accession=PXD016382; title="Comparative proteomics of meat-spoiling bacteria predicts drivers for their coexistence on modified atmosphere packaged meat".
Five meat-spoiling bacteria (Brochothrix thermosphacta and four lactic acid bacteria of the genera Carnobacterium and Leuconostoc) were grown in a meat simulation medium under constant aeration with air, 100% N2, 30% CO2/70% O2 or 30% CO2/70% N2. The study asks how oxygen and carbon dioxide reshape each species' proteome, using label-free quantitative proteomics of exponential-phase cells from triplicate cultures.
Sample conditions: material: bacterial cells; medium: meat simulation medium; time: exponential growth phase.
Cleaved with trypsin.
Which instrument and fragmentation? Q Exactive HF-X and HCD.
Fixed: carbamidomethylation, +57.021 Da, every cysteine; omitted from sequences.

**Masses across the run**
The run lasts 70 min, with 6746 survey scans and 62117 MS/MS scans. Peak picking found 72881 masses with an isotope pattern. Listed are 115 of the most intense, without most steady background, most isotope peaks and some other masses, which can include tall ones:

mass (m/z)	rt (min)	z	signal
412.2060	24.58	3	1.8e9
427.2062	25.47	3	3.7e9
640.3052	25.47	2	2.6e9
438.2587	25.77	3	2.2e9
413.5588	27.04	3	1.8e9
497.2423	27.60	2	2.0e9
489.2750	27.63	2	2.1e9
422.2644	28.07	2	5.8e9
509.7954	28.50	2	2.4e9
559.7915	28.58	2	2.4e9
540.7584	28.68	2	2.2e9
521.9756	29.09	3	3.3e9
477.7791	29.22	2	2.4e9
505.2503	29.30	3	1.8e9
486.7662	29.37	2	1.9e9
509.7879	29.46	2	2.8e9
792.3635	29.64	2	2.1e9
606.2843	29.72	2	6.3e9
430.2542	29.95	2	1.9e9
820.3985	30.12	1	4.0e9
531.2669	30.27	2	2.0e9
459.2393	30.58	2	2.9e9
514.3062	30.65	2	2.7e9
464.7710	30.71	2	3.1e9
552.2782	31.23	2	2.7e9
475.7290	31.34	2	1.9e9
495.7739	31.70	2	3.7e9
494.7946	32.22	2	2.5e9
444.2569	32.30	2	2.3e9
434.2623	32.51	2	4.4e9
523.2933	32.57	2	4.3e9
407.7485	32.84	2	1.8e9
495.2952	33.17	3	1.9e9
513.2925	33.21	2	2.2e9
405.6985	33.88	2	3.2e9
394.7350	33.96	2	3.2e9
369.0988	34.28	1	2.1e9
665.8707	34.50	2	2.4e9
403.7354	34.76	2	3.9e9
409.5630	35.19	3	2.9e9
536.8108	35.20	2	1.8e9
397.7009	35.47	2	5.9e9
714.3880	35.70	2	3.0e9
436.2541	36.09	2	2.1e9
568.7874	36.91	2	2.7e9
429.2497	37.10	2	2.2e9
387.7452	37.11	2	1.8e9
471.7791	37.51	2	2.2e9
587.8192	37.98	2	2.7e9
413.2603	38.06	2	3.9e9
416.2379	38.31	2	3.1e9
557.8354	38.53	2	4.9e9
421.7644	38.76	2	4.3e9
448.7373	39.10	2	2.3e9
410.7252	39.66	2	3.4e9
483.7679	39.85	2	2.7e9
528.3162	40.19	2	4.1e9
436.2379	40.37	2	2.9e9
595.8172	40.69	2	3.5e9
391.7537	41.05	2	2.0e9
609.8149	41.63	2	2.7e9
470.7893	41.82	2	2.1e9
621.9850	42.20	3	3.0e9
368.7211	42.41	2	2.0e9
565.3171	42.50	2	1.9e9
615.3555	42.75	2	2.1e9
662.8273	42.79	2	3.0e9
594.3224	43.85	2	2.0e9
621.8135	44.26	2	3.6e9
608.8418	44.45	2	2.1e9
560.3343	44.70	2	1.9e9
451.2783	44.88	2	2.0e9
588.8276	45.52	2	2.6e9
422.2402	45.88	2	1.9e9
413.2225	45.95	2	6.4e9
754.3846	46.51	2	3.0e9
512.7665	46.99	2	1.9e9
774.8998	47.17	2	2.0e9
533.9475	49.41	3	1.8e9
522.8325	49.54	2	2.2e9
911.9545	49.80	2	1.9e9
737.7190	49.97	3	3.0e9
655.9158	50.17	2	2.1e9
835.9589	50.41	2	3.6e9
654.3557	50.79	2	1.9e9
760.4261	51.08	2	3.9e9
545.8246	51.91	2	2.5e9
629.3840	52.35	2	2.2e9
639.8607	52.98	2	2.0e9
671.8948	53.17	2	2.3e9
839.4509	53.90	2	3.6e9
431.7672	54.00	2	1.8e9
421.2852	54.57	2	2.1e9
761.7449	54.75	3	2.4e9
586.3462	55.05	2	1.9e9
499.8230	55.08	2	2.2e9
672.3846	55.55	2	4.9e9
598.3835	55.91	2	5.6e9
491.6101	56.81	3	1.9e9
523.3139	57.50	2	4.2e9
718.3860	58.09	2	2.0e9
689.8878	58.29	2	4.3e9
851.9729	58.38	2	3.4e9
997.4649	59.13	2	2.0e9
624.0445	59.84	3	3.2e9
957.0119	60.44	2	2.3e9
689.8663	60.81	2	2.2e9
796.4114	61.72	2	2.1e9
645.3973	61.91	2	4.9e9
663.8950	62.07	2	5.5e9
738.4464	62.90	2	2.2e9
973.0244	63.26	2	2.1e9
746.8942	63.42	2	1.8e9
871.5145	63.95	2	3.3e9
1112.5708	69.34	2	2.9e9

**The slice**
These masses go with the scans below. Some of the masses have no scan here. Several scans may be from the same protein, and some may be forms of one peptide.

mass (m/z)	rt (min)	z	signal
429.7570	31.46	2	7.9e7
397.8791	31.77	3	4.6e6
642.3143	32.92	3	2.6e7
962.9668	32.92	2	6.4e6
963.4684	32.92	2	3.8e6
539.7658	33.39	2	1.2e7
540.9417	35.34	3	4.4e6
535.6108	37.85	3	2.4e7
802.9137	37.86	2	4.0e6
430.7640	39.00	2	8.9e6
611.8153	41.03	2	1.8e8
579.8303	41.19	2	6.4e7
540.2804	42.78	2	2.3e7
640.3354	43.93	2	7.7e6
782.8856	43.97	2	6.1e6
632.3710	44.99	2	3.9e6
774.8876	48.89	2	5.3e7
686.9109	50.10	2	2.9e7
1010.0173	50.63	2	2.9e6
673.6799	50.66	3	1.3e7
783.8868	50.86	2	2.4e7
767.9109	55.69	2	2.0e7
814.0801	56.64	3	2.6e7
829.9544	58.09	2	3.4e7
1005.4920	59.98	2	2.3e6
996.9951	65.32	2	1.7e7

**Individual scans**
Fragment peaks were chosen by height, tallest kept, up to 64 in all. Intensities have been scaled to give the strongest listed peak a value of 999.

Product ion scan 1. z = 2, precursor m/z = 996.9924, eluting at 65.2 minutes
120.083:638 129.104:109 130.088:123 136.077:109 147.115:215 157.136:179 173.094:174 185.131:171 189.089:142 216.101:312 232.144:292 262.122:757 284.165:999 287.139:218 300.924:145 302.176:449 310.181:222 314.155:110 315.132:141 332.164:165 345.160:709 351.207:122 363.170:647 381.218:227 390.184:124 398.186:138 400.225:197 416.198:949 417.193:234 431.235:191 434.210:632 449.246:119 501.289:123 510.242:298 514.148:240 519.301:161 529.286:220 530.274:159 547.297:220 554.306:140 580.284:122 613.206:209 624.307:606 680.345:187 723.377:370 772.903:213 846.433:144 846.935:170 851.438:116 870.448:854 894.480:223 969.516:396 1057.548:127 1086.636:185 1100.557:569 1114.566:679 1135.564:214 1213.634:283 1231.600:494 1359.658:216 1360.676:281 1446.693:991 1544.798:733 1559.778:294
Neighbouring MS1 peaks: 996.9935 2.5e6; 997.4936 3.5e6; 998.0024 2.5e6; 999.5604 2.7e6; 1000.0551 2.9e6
Fragment ions:
y1	147.115
y2	310.181
y3	381.218
y5	624.307
y6	723.377
y7	870.448
y8	969.516
y9	1100.557
y10	1231.600
y11	1359.658
y12	1446.693
y13	1559.778
b2	262.122
b3	363.170
b4	434.210
b5	547.297
y1-H2O	129.104
y1-NH3	130.088
b3-H2O	345.160
b4-H2O	416.198
b5-H2O	529.286
a5	519.301
internal AI-CO	157.136
internal TA	173.094
internal AI	185.131
internal NT	216.101
internal NTA	287.139
internal NEA	315.132
internal NTAI	400.225
immonium F	120.083
immonium Y	136.077
Sequence: FNTAISQMMVFVNEAYK
Posterior probability: 99%
Apparently also in the isolation window: STIFPSFVGYTIAVYDGR, charge 2, m/z 997.02; its peaks: b2 189.089, y2 232.144, b3 302.176, b4 449.246, y6 680.345, y8 894.480, y9 1057.548, y10 1114.566, y11 1213.634, y14 1544.798

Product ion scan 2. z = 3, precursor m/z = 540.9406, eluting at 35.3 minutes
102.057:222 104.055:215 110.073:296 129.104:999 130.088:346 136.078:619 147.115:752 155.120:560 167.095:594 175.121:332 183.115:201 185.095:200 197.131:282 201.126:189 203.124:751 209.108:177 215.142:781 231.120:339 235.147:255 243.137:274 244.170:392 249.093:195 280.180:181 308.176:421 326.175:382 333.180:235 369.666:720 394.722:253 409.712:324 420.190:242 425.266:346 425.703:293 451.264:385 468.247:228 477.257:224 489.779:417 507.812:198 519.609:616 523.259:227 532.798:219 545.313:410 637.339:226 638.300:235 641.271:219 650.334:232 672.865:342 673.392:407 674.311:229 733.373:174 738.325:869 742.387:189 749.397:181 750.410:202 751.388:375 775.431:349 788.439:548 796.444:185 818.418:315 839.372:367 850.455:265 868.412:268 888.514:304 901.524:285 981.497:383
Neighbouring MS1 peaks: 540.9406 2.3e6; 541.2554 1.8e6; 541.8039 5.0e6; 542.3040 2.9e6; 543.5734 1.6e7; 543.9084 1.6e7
Fragment ions:
y1	175.121
y4	545.313
y6	788.439
y6²⁺	394.722
y7	901.524
y7²⁺	451.264
y8²⁺	507.812
y11²⁺	672.865
a2	249.093
precursor-CH4SO³⁺	519.609
immonium E	102.057
immonium M	104.055
Sequence: M[Oxidation]ESNEIIDKEQLR
Posterior probability: 99%

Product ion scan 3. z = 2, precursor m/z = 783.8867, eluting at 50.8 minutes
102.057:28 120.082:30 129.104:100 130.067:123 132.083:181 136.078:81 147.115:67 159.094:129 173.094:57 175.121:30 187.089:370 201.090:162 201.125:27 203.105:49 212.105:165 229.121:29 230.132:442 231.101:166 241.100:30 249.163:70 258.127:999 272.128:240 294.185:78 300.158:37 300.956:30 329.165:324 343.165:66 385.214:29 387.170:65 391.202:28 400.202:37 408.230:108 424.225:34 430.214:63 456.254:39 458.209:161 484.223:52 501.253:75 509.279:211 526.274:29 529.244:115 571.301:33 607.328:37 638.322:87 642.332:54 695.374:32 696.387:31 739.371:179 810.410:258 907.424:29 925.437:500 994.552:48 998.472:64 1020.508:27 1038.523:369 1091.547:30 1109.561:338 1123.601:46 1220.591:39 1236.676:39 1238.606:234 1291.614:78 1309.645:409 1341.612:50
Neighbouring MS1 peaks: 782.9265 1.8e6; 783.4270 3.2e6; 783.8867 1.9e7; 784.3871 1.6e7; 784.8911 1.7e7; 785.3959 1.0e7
Fragment ions:
y1	147.115
y2	294.185
y3	408.230
y4	509.279
y5	638.322
y6	739.371
y7	810.410
y8	925.437
y9	1038.523
y10	1109.561
y11	1238.606
y12	1309.645
b2	258.127
b3	329.165
b4	458.209
b5	529.244
b6	642.332
y1-H2O	129.104
y3-NH3	391.202
y8-H2O	907.424
y9-H2O	1020.508
y10-H2O	1091.547
y11-H2O	1220.591
a2	230.132
a4	430.214
a5	501.253
internal AT	173.094
internal AE	201.090
internal LD-CO	201.125
internal TE-CO	203.105
internal LD	229.121
internal TE	231.101
internal AEA	272.128
internal ALD	300.158
internal AEAL	385.214
internal WAE	387.170
immonium E	102.057
immonium F	120.082
immonium W	159.094
Sequence: AWAEALDATETNFK
Posterior probability: 99%

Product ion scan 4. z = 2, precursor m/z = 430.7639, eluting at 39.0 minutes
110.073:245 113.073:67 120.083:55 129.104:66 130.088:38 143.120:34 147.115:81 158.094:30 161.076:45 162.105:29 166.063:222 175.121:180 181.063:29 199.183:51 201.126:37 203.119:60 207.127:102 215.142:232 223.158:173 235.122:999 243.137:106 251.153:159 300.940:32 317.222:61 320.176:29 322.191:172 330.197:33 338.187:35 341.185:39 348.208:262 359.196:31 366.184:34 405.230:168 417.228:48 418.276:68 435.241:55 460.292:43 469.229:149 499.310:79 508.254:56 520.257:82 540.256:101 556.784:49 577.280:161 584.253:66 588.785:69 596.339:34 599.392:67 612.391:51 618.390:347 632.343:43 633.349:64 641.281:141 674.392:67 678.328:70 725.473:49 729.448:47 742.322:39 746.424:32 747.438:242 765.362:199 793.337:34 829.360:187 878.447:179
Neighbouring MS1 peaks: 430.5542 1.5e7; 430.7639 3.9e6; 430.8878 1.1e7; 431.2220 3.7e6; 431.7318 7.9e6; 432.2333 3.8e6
Fragment ions:
y1	147.115
y3	317.222
y6	618.390
y7	747.438
b2	243.137
y1-H2O	129.104
y1-NH3	130.088
y4-NH3²⁺	201.126
a2	215.142
Sequence: IESLTGIK
Posterior probability: 65%
Apparently also in the isolation window: IPHISTGDM[Oxidation]FR, charge 3, m/z 430.55; its peaks: y1 175.121, y2 322.191, b3 348.208, y3 469.229, y4 584.253, y5 641.281, y7 829.360

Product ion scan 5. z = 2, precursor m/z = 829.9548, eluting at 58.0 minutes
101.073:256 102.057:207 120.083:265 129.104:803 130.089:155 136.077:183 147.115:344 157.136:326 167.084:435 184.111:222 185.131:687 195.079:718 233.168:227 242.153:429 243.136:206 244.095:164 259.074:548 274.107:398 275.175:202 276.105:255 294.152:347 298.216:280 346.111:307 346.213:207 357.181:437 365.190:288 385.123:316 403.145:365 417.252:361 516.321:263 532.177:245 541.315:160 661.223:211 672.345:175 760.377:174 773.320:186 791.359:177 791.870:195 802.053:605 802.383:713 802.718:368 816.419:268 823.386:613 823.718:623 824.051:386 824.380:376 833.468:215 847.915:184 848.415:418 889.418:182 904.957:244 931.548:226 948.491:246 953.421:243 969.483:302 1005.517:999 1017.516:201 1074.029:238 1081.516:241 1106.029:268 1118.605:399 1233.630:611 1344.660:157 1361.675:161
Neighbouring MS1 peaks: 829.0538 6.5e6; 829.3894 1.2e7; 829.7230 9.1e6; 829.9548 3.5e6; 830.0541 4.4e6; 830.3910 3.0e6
Fragment ions:
y1	147.115
y3	275.175
y4	346.213
y5	417.252
y6	516.321
y9	833.468
y10	948.491
y11	1005.517
y12	1118.605
y13	1233.630
b2	185.131
b3	298.216
y1-H2O	129.104
y1-NH3	130.089
y14-NH3	1344.660
y14-H2O²⁺	672.345
a2	157.136
internal VAA	242.153
internal LQD	357.181
immonium Q	101.073
Sequence: ALLQDLGDSMVVAAGAK
Posterior probability: 99%

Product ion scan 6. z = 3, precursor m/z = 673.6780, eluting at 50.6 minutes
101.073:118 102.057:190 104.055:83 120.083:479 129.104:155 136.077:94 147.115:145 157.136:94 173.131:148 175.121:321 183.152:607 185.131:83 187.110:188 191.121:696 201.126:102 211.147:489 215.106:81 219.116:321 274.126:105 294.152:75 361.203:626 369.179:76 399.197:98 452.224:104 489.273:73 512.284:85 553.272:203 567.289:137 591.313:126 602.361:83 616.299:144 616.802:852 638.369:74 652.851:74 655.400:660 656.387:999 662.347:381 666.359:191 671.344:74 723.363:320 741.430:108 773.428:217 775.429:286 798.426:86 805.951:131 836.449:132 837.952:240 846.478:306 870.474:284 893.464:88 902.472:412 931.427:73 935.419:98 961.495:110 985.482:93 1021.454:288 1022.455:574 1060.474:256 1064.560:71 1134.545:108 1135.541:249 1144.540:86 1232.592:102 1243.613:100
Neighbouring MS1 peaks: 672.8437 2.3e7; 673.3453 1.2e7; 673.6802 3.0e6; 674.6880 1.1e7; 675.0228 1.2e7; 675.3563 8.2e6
Fragment ions:
y1	147.115
y6	662.347
y7	775.429
b2	215.106
b6	671.344
b8	931.427
b9	1060.474
y1-H2O	129.104
a2	187.110
immonium Q	101.073
immonium E	102.057
immonium M	104.055
Sequence: DVQKAEMEEIALADETVK
Posterior probability: 90%

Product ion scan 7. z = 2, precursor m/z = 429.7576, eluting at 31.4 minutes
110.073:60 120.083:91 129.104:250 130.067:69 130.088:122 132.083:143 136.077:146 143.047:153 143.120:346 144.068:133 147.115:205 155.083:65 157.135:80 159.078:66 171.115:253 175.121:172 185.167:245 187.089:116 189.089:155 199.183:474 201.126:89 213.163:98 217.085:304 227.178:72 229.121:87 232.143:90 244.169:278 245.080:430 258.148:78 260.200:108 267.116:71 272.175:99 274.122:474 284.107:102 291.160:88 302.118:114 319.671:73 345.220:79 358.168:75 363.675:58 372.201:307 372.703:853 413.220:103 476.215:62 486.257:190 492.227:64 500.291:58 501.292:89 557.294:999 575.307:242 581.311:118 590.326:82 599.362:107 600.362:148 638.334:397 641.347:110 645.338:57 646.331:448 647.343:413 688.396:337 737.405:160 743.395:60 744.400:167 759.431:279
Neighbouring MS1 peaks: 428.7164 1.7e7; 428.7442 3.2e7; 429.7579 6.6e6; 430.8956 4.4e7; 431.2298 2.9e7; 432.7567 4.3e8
Fragment ions:
y1	147.115
y2	244.169
y3	345.220
y5	575.307
y6	688.396
y7	759.431
b2	171.115
y1-H2O	129.104
y1-NH3	130.088
y4-NH3²⁺	229.121
a2	143.120
Sequence: VALTETPK
Posterior probability: 99%

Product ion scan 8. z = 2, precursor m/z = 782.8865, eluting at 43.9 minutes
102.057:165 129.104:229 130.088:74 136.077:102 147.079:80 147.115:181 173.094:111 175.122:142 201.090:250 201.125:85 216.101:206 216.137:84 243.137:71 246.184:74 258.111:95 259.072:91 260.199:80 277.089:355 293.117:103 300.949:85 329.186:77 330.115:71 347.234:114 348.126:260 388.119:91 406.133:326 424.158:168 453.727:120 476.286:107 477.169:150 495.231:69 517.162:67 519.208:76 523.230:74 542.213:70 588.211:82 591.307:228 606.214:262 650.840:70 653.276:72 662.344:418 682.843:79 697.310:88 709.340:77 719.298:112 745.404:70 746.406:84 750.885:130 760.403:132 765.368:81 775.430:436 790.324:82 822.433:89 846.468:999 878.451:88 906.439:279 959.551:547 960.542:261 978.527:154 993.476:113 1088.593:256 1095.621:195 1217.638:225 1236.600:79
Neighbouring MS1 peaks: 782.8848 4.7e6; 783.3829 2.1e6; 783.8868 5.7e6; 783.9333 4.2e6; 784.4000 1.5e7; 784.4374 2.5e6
Relative to scan 6, this peptide measures about 454.25 Da lighter. The peaks in common include scan 6's y1, y6 and y7. Shifted by that mass: that scan's b8 to 477.169 (b4 here), b9 to 606.214 (b5 here).
Fragment ions:
y1	147.115
y2	246.184
y3	347.234
y5	591.307
y6	662.344
y7	775.430
y8	846.468
y9	959.551
y10	1088.593
y11	1217.638
y12²⁺	682.843
b2	201.090
b3	348.126
b4	477.169
b5	606.214
b6	719.298
y1-H2O	129.104
y1-NH3	130.088
y12-CH4SO²⁺	650.840
b3-H2O	330.115
b5-CH4SO	542.213
b5-H2O	588.211
a2	173.094
precursor-CH4SO²⁺	750.885
internal TV	201.125
internal EI	243.137
internal EM[Oxidation]	277.089
internal EM[Oxidation]E-H2O	388.119
internal EM[Oxidation]E	406.133
immonium E	102.057
Sequence: AEM[Oxidation]EEIALADETVK
Posterior probability: 99%

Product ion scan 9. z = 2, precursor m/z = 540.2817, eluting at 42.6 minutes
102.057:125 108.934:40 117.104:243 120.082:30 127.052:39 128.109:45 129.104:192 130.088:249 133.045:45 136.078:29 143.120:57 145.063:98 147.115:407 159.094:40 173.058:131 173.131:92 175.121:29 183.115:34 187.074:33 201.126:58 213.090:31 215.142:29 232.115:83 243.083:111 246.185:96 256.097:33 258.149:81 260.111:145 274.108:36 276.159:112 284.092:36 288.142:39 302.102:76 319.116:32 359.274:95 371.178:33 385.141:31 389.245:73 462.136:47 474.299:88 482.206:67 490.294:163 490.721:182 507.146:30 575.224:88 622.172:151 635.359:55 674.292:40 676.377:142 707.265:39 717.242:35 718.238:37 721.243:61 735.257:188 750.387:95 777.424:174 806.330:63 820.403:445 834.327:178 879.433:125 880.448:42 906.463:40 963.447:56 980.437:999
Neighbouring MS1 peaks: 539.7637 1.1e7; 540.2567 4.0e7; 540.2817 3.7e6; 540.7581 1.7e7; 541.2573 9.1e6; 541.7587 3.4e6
Fragment ions:
y1	175.121
y5	635.359
y6	750.387
y7	879.433
b2	201.126
y8-NH3	963.447
b2-H2O	183.115
a2	173.131
immonium E	102.057
immonium F	120.082
Sequence: VTEDFEALR
Posterior probability: 90%

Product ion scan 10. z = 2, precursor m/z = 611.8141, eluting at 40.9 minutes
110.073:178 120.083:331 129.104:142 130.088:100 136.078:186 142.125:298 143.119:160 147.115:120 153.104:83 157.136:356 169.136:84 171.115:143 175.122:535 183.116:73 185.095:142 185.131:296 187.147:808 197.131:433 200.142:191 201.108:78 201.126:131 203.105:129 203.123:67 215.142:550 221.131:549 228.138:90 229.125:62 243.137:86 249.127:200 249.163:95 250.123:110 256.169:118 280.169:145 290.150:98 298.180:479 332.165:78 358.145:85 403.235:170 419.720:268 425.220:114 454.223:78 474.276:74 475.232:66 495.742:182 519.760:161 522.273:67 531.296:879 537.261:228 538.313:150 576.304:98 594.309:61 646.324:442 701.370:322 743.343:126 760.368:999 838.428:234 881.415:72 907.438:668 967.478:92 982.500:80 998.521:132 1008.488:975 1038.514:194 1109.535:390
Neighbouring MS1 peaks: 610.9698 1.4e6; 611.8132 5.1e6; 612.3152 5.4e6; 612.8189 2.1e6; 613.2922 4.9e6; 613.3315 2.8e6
Fragment ions:
y1	175.122
y2	290.150
y3	403.235
y4	474.276
y5	531.296
y6	646.324
y7	760.368
y8	907.438
y8²⁺	454.223
y9	1008.488
y10	1109.535
b2	215.142
y7-NH3	743.343
y9-H2O²⁺	495.742
b2-H2O	197.131
b3-H2O	298.180
a2	187.147
internal AL-CO	157.136
internal TT-H2O	185.095
internal AL	185.131
internal TT	203.105
internal TF-CO	221.131
internal TF	249.127
immonium F	120.083
Sequence: ITTFNDGALDR
Posterior probability: 99%

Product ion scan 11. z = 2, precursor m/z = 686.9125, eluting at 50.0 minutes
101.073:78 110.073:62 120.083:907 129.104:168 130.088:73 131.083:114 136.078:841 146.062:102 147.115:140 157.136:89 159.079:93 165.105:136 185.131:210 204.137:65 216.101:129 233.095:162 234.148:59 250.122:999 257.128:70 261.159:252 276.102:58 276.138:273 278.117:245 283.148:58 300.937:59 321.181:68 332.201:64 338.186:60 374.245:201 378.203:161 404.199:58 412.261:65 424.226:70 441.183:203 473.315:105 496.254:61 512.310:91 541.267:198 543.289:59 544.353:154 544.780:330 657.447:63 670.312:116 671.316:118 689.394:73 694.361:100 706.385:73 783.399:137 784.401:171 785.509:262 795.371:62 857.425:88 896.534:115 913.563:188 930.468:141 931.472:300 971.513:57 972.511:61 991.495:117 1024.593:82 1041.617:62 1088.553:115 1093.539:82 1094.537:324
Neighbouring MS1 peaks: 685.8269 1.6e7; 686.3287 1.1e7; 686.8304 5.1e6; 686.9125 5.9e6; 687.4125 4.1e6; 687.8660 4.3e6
Fragment ions:
y1	147.115
y2	261.159
y3	374.245
y4	473.315
y5	544.353
y9	913.563
y10	1041.617
b2	185.131
b3	332.201
y1-H2O	129.104
y1-NH3	130.088
y9-NH3	896.534
y10-NH3	1024.593
a2	157.136
internal QGA	257.128
internal FQQ	404.199
immonium Q	101.073
immonium F	120.083
Sequence: LAFQQGAIAVINK
Posterior probability: 99%
Apparently also in the isolation window: NYYFLEYGSSK, charge 2, m/z 685.83; its peaks: y2 234.148, b2 278.117, y3 321.181, y4 378.203, b3 441.183, y5 541.267, y6 670.312, y7 783.399, y8 930.468, y9 1093.539

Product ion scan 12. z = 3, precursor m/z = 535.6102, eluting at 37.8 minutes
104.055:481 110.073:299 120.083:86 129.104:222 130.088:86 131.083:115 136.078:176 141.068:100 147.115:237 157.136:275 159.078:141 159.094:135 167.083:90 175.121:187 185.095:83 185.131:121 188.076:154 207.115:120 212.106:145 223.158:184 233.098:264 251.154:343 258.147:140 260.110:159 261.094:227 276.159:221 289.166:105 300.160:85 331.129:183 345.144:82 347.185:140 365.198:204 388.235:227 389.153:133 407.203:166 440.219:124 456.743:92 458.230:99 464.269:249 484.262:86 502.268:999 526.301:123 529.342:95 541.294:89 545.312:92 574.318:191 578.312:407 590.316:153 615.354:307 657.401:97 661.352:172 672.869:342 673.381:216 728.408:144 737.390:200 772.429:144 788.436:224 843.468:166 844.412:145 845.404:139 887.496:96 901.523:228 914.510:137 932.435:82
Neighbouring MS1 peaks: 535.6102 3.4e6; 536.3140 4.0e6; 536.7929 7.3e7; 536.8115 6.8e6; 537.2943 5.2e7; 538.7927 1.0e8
Against scan 2, this peptide measures about 15.99 Da lighter. The peaks in common include that scan's y1, y4, y6, y7 and y11²⁺.
Fragment ions:
y1	175.121
y4	545.312
y6	788.436
y7	901.523
y11²⁺	672.869
y12²⁺	737.390
b2	261.094
a2	233.098
immonium M	104.055
Sequence: MESNEIIDKEQLR
Posterior probability: 99%

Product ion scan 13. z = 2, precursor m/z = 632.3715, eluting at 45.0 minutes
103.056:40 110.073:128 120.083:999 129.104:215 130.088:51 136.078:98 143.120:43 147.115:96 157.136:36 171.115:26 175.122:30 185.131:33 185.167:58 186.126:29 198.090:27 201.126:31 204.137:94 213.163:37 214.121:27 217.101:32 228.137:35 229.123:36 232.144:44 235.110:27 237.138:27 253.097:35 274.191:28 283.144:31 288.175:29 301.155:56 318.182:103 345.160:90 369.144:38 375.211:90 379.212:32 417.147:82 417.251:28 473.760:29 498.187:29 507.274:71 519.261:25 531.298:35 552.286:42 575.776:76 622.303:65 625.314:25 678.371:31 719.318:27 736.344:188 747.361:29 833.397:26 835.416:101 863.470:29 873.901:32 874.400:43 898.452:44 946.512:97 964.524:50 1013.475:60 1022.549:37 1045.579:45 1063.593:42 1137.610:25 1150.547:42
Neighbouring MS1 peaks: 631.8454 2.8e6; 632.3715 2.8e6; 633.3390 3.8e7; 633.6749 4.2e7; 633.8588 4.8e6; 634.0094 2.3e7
Fragment ions: no assignments
Sequence: unidentified

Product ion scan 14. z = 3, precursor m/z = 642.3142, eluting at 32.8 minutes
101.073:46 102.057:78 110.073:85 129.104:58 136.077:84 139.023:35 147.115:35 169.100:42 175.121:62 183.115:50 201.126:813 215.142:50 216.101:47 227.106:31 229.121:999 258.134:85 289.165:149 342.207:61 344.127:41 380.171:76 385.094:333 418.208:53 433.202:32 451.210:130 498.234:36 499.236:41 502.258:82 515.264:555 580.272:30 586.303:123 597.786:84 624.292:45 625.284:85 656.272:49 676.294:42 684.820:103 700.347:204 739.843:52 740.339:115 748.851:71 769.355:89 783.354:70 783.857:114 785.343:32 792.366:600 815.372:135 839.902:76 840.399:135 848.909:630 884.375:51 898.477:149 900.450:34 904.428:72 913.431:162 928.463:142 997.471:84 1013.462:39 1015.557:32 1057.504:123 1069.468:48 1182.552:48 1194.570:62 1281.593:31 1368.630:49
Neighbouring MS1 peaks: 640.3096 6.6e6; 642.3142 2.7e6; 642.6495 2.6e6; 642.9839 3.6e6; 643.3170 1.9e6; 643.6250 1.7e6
Fragment ions:
y1	175.121
y2	289.165
y3	418.208
y4	515.264
y4²⁺	258.134
y5	586.303
y6	700.347
y7	815.372
y8	928.463
y9	1057.504
y10	1194.570
y10²⁺	597.786
y11	1281.593
y12	1368.630
y12²⁺	684.820
y13²⁺	748.851
y14²⁺	792.366
y15²⁺	848.909
y16²⁺	913.431
b2	229.121
b3	342.207
b9	997.471
b9²⁺	499.236
y4-NH3	498.234
y13-H2O²⁺	739.843
y13-NH3²⁺	740.339
y14-H2O²⁺	783.354
y14-NH3²⁺	783.857
y15-H2O²⁺	839.902
y15-NH3²⁺	840.399
y16-H2O²⁺	904.428
a2	201.126
internal AP	169.100
internal SQ	216.101
internal PE	227.106
immonium Q	101.073
immonium E	102.057
immonium H	110.073
Sequence: VEISQSSHELDNAPENR
Posterior probability: 99%

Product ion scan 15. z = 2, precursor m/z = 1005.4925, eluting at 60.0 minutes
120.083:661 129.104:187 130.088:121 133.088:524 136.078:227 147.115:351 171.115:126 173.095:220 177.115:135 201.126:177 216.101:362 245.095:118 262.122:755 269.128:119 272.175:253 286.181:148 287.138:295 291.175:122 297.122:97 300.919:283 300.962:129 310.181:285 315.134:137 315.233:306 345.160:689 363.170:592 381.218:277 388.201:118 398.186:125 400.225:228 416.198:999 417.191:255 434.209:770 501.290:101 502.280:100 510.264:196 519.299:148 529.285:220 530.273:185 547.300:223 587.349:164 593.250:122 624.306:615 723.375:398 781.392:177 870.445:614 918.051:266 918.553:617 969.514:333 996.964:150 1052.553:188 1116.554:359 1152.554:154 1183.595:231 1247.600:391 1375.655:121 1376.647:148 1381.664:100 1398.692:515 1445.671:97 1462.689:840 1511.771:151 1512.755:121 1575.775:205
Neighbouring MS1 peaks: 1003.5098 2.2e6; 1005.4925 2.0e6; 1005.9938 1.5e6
Fragment ions:
y1	147.115
y2	310.181
y3	381.218
y4	510.264
y5	624.306
y6	723.375
y7	870.445
y8	969.514
y9	1116.554
y10	1247.600
y11	1375.655
y12	1462.689
y13	1575.775
b2	262.122
b3	363.170
b4	434.209
b5	547.300
y1-H2O	129.104
y1-NH3	130.088
y9-CH4SO	1052.553
y10-CH4SO	1183.595
y12-CH4SO	1398.692
y12-NH3	1445.671
y13-CH4SO	1511.771
b2-NH3	245.095
b3-H2O	345.160
b4-H2O	416.198
b5-H2O	529.285
b5-NH3	530.273
a5	519.299
internal TA	173.095
internal IS	201.126
internal NT	216.101
internal NTA-H2O	269.128
internal TAI	286.181
internal NTA	287.138
internal NEA-H2O	297.122
internal NEA	315.134
internal NTAI	400.225
immonium F	120.083
immonium Y	136.078
y11 isotope	1376.647
Sequence: FNTAISQMM[Oxidation]VFVNEAYK via the M+1 peak
Posterior probability: 98%

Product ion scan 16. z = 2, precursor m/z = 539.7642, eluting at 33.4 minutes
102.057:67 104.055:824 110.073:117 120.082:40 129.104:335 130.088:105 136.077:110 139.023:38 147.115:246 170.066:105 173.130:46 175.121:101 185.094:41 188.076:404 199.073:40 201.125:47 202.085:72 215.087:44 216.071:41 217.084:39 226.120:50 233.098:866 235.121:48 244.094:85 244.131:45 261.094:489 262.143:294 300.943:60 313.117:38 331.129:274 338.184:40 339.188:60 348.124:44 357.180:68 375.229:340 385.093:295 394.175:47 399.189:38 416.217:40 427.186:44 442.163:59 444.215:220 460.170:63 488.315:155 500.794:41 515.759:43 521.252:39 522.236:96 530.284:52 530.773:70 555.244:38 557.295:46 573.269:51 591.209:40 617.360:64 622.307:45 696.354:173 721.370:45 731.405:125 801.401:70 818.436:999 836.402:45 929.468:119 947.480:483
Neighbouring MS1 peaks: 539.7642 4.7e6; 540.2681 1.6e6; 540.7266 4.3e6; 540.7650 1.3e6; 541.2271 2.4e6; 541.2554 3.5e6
Relative to scan 12, the neutral mass is about 526.29 Da lighter. The peaks in common include that scan's b2. Moved by the same mass: that scan's y6 to 262.143 (y2 here), y7 to 375.229 (y3 here).
Fragment ions:
y1	147.115
y2	262.143
y3	375.229
y4	488.315
y5	617.360
y6	731.405
y7	818.436
y8	947.480
b2	261.094
b3	348.124
b5	591.209
y1-H2O	129.104
y1-NH3	130.088
y2-H2O	244.131
y8-H2O	929.468
a2	233.098
internal ES-H2O	199.073
internal SN	202.085
internal ES	217.084
internal NE	244.094
internal ESN-H2O	313.117
internal ESN	331.129
internal NEI	357.180
internal SNEI	444.215
internal ESNE	460.170
immonium E	102.057
immonium M	104.055
Sequence: MESNEIIDK
Posterior probability: 99%

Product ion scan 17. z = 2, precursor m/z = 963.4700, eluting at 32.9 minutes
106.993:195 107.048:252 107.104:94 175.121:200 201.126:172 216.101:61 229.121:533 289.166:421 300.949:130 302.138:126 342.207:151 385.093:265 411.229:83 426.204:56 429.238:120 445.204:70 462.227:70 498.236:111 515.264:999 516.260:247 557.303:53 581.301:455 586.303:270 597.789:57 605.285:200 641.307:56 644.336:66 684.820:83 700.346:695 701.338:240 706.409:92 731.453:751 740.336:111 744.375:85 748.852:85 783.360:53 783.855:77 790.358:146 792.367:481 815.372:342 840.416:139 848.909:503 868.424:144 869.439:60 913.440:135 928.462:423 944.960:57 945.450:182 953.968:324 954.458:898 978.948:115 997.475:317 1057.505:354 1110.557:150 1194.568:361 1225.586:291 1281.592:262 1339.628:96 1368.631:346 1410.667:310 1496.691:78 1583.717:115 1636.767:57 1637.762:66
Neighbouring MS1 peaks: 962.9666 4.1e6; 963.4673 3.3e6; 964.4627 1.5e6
Fragment ions:
y1	175.121
y2	289.166
y4	515.264
y5	586.303
y6	700.346
y7	815.372
y8	928.462
y9	1057.505
y10	1194.568
y10²⁺	597.789
y11	1281.592
y11²⁺	641.307
y12	1368.631
y12²⁺	684.820
y13	1496.691
y13²⁺	748.852
y14	1583.717
y14²⁺	792.367
y15²⁺	848.909
y16²⁺	913.440
b2	229.121
b3	342.207
b4	429.238
b5	557.303
b6	644.336
b8	868.424
b9	997.475
b10	1110.557
b11	1225.586
b12	1339.628
b13	1410.667
b15	1636.767
y4-NH3	498.236
y13-NH3²⁺	740.336
y14-H2O²⁺	783.360
y14-NH3²⁺	783.855
b4-H2O	411.229
b8-NH3²⁺	426.204
a2	201.126
precursor-H2O²⁺	953.968
precursor-NH3²⁺	954.458
internal SQ	216.101
b15 isotope	1637.762
Sequence: VEISQSSHELDNAPENR via the M+1 peak
Posterior probability: 99%

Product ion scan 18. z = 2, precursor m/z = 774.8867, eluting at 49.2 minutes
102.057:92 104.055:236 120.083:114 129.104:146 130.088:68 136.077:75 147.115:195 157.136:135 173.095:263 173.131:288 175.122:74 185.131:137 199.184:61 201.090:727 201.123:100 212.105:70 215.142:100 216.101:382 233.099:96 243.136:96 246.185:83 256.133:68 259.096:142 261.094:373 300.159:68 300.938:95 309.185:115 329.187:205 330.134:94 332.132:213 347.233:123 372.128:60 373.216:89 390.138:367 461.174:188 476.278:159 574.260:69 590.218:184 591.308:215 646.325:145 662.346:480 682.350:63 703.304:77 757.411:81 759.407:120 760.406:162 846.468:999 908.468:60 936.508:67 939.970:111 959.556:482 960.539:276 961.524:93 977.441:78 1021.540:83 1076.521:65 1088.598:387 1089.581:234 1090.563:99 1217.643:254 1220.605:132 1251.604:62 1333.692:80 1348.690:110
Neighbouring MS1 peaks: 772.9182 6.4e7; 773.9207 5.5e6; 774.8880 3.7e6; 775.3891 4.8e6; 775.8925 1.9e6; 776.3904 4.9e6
Compared with scan 8, this peptide measures about 16.00 Da lighter. Recurring here: scan 8's y2, y3, y5, y6, y8, y9, y10 and y11. Moved by the same mass: scan 8's b3 to 332.132, b4 to 461.174, b5 to 590.218, b6 to 703.304.
Fragment ions:
y1	147.115
y2	246.185
y3	347.233
y4	476.278
y5	591.308
y6	662.346
y8	846.468
y9	959.556
y10	1088.598
y11	1217.643
y12	1348.690
b2	201.090
b3	332.132
b4	461.174
b5	590.218
b6	703.304
y1-H2O	129.104
y1-NH3	130.088
y7-H2O	757.411
a2	173.095
internal IA-CO	157.136
internal IA	185.131
internal EI-CO	215.142
internal EM-CO	233.099
internal EI	243.136
internal EE	259.096
internal EM	261.094
internal LAD	300.159
internal EME-H2O	372.128
internal EME	390.138
immonium E	102.057
immonium M	104.055
Sequence: AEMEEIALADETVK
Posterior probability: 99%

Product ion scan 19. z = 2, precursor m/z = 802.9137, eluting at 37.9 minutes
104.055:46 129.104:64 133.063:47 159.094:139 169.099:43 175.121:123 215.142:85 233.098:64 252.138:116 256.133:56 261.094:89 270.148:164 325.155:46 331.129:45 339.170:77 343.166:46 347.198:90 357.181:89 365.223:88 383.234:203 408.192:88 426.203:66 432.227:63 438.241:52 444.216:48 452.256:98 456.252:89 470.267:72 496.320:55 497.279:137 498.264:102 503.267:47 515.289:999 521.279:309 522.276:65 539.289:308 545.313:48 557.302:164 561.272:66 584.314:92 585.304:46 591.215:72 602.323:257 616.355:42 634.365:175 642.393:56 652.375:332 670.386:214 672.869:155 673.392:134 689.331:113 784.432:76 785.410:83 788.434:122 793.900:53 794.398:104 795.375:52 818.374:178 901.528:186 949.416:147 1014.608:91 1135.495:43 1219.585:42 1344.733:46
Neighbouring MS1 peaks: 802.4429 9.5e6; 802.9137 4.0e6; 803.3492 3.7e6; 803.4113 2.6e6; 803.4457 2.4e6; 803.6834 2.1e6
The same neutral mass as scan 12, at another charge and at about the same time. Recurring here: that scan's b2, y1, y4, y6, y7 and y11²⁺.
Fragment ions:
y1	175.121
y4	545.313
y6	788.434
y7	901.528
y8	1014.608
y11	1344.733
y11²⁺	672.869
b2	261.094
b5	591.215
a2	233.098
precursor-H2O²⁺	793.900
precursor-NH3²⁺	794.398
immonium M	104.055
Sequence: MESNEIIDKEQLR
Posterior probability: 99%
Apparently also in the isolation window: IGETHEGASQM[Oxidation]DWMEQEQER, charge 3, m/z 803.01; its peaks: y3 432.227, y4 561.272, y5 689.331, b8 795.375, y6 818.374, y7 949.416, y8 1135.495

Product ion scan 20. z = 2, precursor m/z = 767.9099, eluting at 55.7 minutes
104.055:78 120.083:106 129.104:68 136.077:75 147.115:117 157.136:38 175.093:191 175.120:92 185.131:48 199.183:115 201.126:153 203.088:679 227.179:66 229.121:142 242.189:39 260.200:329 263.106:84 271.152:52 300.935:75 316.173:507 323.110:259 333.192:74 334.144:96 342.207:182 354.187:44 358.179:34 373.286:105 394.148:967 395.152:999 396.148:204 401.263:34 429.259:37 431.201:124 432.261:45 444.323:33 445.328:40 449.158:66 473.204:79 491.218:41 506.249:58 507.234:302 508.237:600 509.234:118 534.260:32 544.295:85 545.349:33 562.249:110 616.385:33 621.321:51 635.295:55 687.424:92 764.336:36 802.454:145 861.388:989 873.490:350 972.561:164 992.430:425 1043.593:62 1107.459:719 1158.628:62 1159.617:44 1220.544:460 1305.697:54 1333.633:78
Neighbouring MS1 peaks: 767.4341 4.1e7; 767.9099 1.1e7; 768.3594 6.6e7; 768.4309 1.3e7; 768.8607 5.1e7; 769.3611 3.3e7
Fragment ions:
y1	175.120
y3	333.192
y4	432.261
y5	545.349
y6	616.385
y7	687.424
y8	802.454
y9	873.490
y10	972.561
y11	1043.593
y12	1158.628
y13	1305.697
b2	229.121
b4	491.218
b3-H2O	358.179
b4-H2O	473.204
a2	201.126
immonium F	120.083
Sequence: EVFDAVADAALVSAR via the M+1 peak
Posterior probability: 99%

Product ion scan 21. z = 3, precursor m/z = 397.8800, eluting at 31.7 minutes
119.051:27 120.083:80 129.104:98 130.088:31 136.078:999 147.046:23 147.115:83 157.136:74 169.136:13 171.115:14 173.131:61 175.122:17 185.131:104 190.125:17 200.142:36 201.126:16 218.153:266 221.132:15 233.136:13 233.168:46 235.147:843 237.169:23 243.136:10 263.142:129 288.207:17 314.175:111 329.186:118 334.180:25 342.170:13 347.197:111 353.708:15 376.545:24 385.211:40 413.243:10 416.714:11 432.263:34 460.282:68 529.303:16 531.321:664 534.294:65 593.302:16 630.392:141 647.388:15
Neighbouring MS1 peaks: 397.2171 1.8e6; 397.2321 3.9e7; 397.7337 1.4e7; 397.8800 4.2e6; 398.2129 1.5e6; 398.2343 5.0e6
Fragment ions:
y1	175.122
y2	288.207
y7²⁺	416.714
y3-NH3²⁺	200.142
a2	233.136
Sequence: M[Oxidation]LVDEDGKLR
Posterior probability: 50%

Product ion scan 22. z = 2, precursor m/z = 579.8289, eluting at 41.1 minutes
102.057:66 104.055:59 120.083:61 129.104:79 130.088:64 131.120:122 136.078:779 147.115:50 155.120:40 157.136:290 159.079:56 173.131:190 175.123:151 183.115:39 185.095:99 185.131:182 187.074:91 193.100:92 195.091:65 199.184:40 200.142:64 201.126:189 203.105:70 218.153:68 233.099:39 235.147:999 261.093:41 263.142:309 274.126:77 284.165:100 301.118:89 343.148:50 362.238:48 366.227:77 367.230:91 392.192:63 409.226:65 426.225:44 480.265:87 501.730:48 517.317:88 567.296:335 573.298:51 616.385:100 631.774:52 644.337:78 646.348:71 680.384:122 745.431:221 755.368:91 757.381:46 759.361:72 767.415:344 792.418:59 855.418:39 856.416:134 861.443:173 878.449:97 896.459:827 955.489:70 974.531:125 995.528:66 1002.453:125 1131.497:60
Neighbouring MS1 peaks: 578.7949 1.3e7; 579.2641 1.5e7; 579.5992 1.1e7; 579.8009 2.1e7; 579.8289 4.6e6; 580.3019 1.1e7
Fragment ions:
y1	147.115
y2	218.153
y6	646.348
y8	861.443
y9	974.531
b2	185.131
y1-H2O	129.104
y1-NH3	130.088
y2-H2O	200.142
y2-NH3	201.126
y7-NH3	757.381
a2	157.136
immonium E	102.057
Sequence: AILSQGLEEAK
Posterior probability: 99%
Apparently also in the isolation window: YVESLSAYAR, charge 2, m/z 579.80; its peaks: y1 175.123, b2 263.142, y3 409.226, y4 480.265, y5 567.296, y6 680.384, y7 767.415, y8 896.459, y9 995.528

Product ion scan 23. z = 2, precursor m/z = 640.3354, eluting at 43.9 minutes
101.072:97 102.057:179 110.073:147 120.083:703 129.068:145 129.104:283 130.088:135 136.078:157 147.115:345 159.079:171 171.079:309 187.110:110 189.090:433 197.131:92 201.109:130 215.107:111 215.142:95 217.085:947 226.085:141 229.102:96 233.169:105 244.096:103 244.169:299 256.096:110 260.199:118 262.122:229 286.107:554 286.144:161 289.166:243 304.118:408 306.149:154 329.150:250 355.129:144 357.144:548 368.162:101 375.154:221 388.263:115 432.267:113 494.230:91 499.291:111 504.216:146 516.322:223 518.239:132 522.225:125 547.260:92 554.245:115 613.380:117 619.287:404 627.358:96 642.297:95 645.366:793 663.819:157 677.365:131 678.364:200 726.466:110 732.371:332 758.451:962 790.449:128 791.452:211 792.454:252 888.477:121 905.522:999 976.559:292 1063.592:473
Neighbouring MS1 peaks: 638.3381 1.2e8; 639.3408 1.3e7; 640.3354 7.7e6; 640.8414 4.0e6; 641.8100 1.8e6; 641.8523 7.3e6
Fragment ions:
y1	147.115
y2	260.199
y3	388.263
y4	516.322
y5	645.366
y6	758.451
y7	905.522
y8	976.559
y9	1063.592
b2	217.085
b3	304.118
b4	375.154
b5	522.225
y1-H2O	129.104
y1-NH3	130.088
y4-NH3	499.291
y5-H2O	627.358
b3-H2O	286.107
b4-H2O	357.144
b5-H2O	504.216
a2	189.090
a5	494.230
internal SA	159.079
internal SAF	306.149
immonium Q	101.072
immonium E	102.057
immonium F	120.083
Sequence: TDSAFIEQQLK
Posterior probability: 90%

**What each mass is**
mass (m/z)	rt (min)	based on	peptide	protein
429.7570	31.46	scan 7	VALTETPK	Fatty acid-binding protein DegV (A0A7Z8D1B2)
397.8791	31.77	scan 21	M[Oxidation]LVDEDGKLR (uncertain)	leuS, if the peptide is right
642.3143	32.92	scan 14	VEISQSSHELDNAPENR	Fatty acid-binding protein DegV (A0A7Z8D1B2)
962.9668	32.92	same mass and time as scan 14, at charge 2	VEISQSSHELDNAPENR	Fatty acid-binding protein DegV (A0A7Z8D1B2)
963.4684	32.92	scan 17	VEISQSSHELDNAPENR via the M+1 peak	Fatty acid-binding protein DegV (A0A7Z8D1B2)
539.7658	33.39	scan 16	MESNEIIDK	Fatty acid-binding protein DegV (A0A7Z8D1B2)
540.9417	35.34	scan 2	M[Oxidation]ESNEIIDKEQLR	Fatty acid-binding protein DegV (A0A7Z8D1B2)
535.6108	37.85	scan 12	MESNEIIDKEQLR	Fatty acid-binding protein DegV (A0A7Z8D1B2)
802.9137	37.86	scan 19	MESNEIIDKEQLR	Fatty acid-binding protein DegV (A0A7Z8D1B2)
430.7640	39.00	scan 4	IESLTGIK (uncertain)	cls, if the peptide is right
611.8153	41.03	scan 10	ITTFNDGALDR	leuS
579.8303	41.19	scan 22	AILSQGLEEAK	Fatty acid-binding protein DegV (A0A7Z8D1B2)
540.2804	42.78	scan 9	VTEDFEALR	leuS
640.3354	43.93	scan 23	TDSAFIEQQLK	Fatty acid-binding protein DegV (A0A7Z8D1B2)
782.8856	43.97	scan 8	AEM[Oxidation]EEIALADETVK	leuS
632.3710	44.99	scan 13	no label	-
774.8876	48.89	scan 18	AEMEEIALADETVK	leuS
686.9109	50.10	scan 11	LAFQQGAIAVINK	Fatty acid-binding protein DegV (A0A7Z8D1B2)
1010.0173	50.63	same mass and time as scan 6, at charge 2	DVQKAEMEEIALADETVK	leuS
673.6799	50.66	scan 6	DVQKAEMEEIALADETVK	leuS
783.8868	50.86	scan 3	AWAEALDATETNFK	Fatty acid-binding protein DegV (A0A7Z8D1B2)
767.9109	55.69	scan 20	EVFDAVADAALVSAR via the M+1 peak	Fatty acid-binding protein DegV (A0A7Z8D1B2)
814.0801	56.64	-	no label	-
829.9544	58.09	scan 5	ALLQDLGDSMVVAAGAK	Fatty acid-binding protein DegV (A0A7Z8D1B2)
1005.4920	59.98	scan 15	FNTAISQMM[Oxidation]VFVNEAYK via the M+1 peak	leuS
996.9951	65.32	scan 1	FNTAISQMMVFVNEAYK	leuS

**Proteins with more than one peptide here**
- Scans 1, 6, 8, 9, 10, 15 and 18: 5 peptides of Leucine--tRNA ligase (leuS, A0AAW8RHJ0). These scans cover residues 645-655, 664-689 and 763-780 of its 804 residues. Scan 21 may belong here too.
- Scans 2, 3, 5, 7, 11, 12, 14, 16, 17, 19, 20, 22 and 23: 10 peptides of Fatty acid-binding protein DegV (CKN69_04640, A0A7Z8D1B2). These scans cover residues 1-26, 67-81, 139-171, 210-237 and 256-272 of its 605 residues.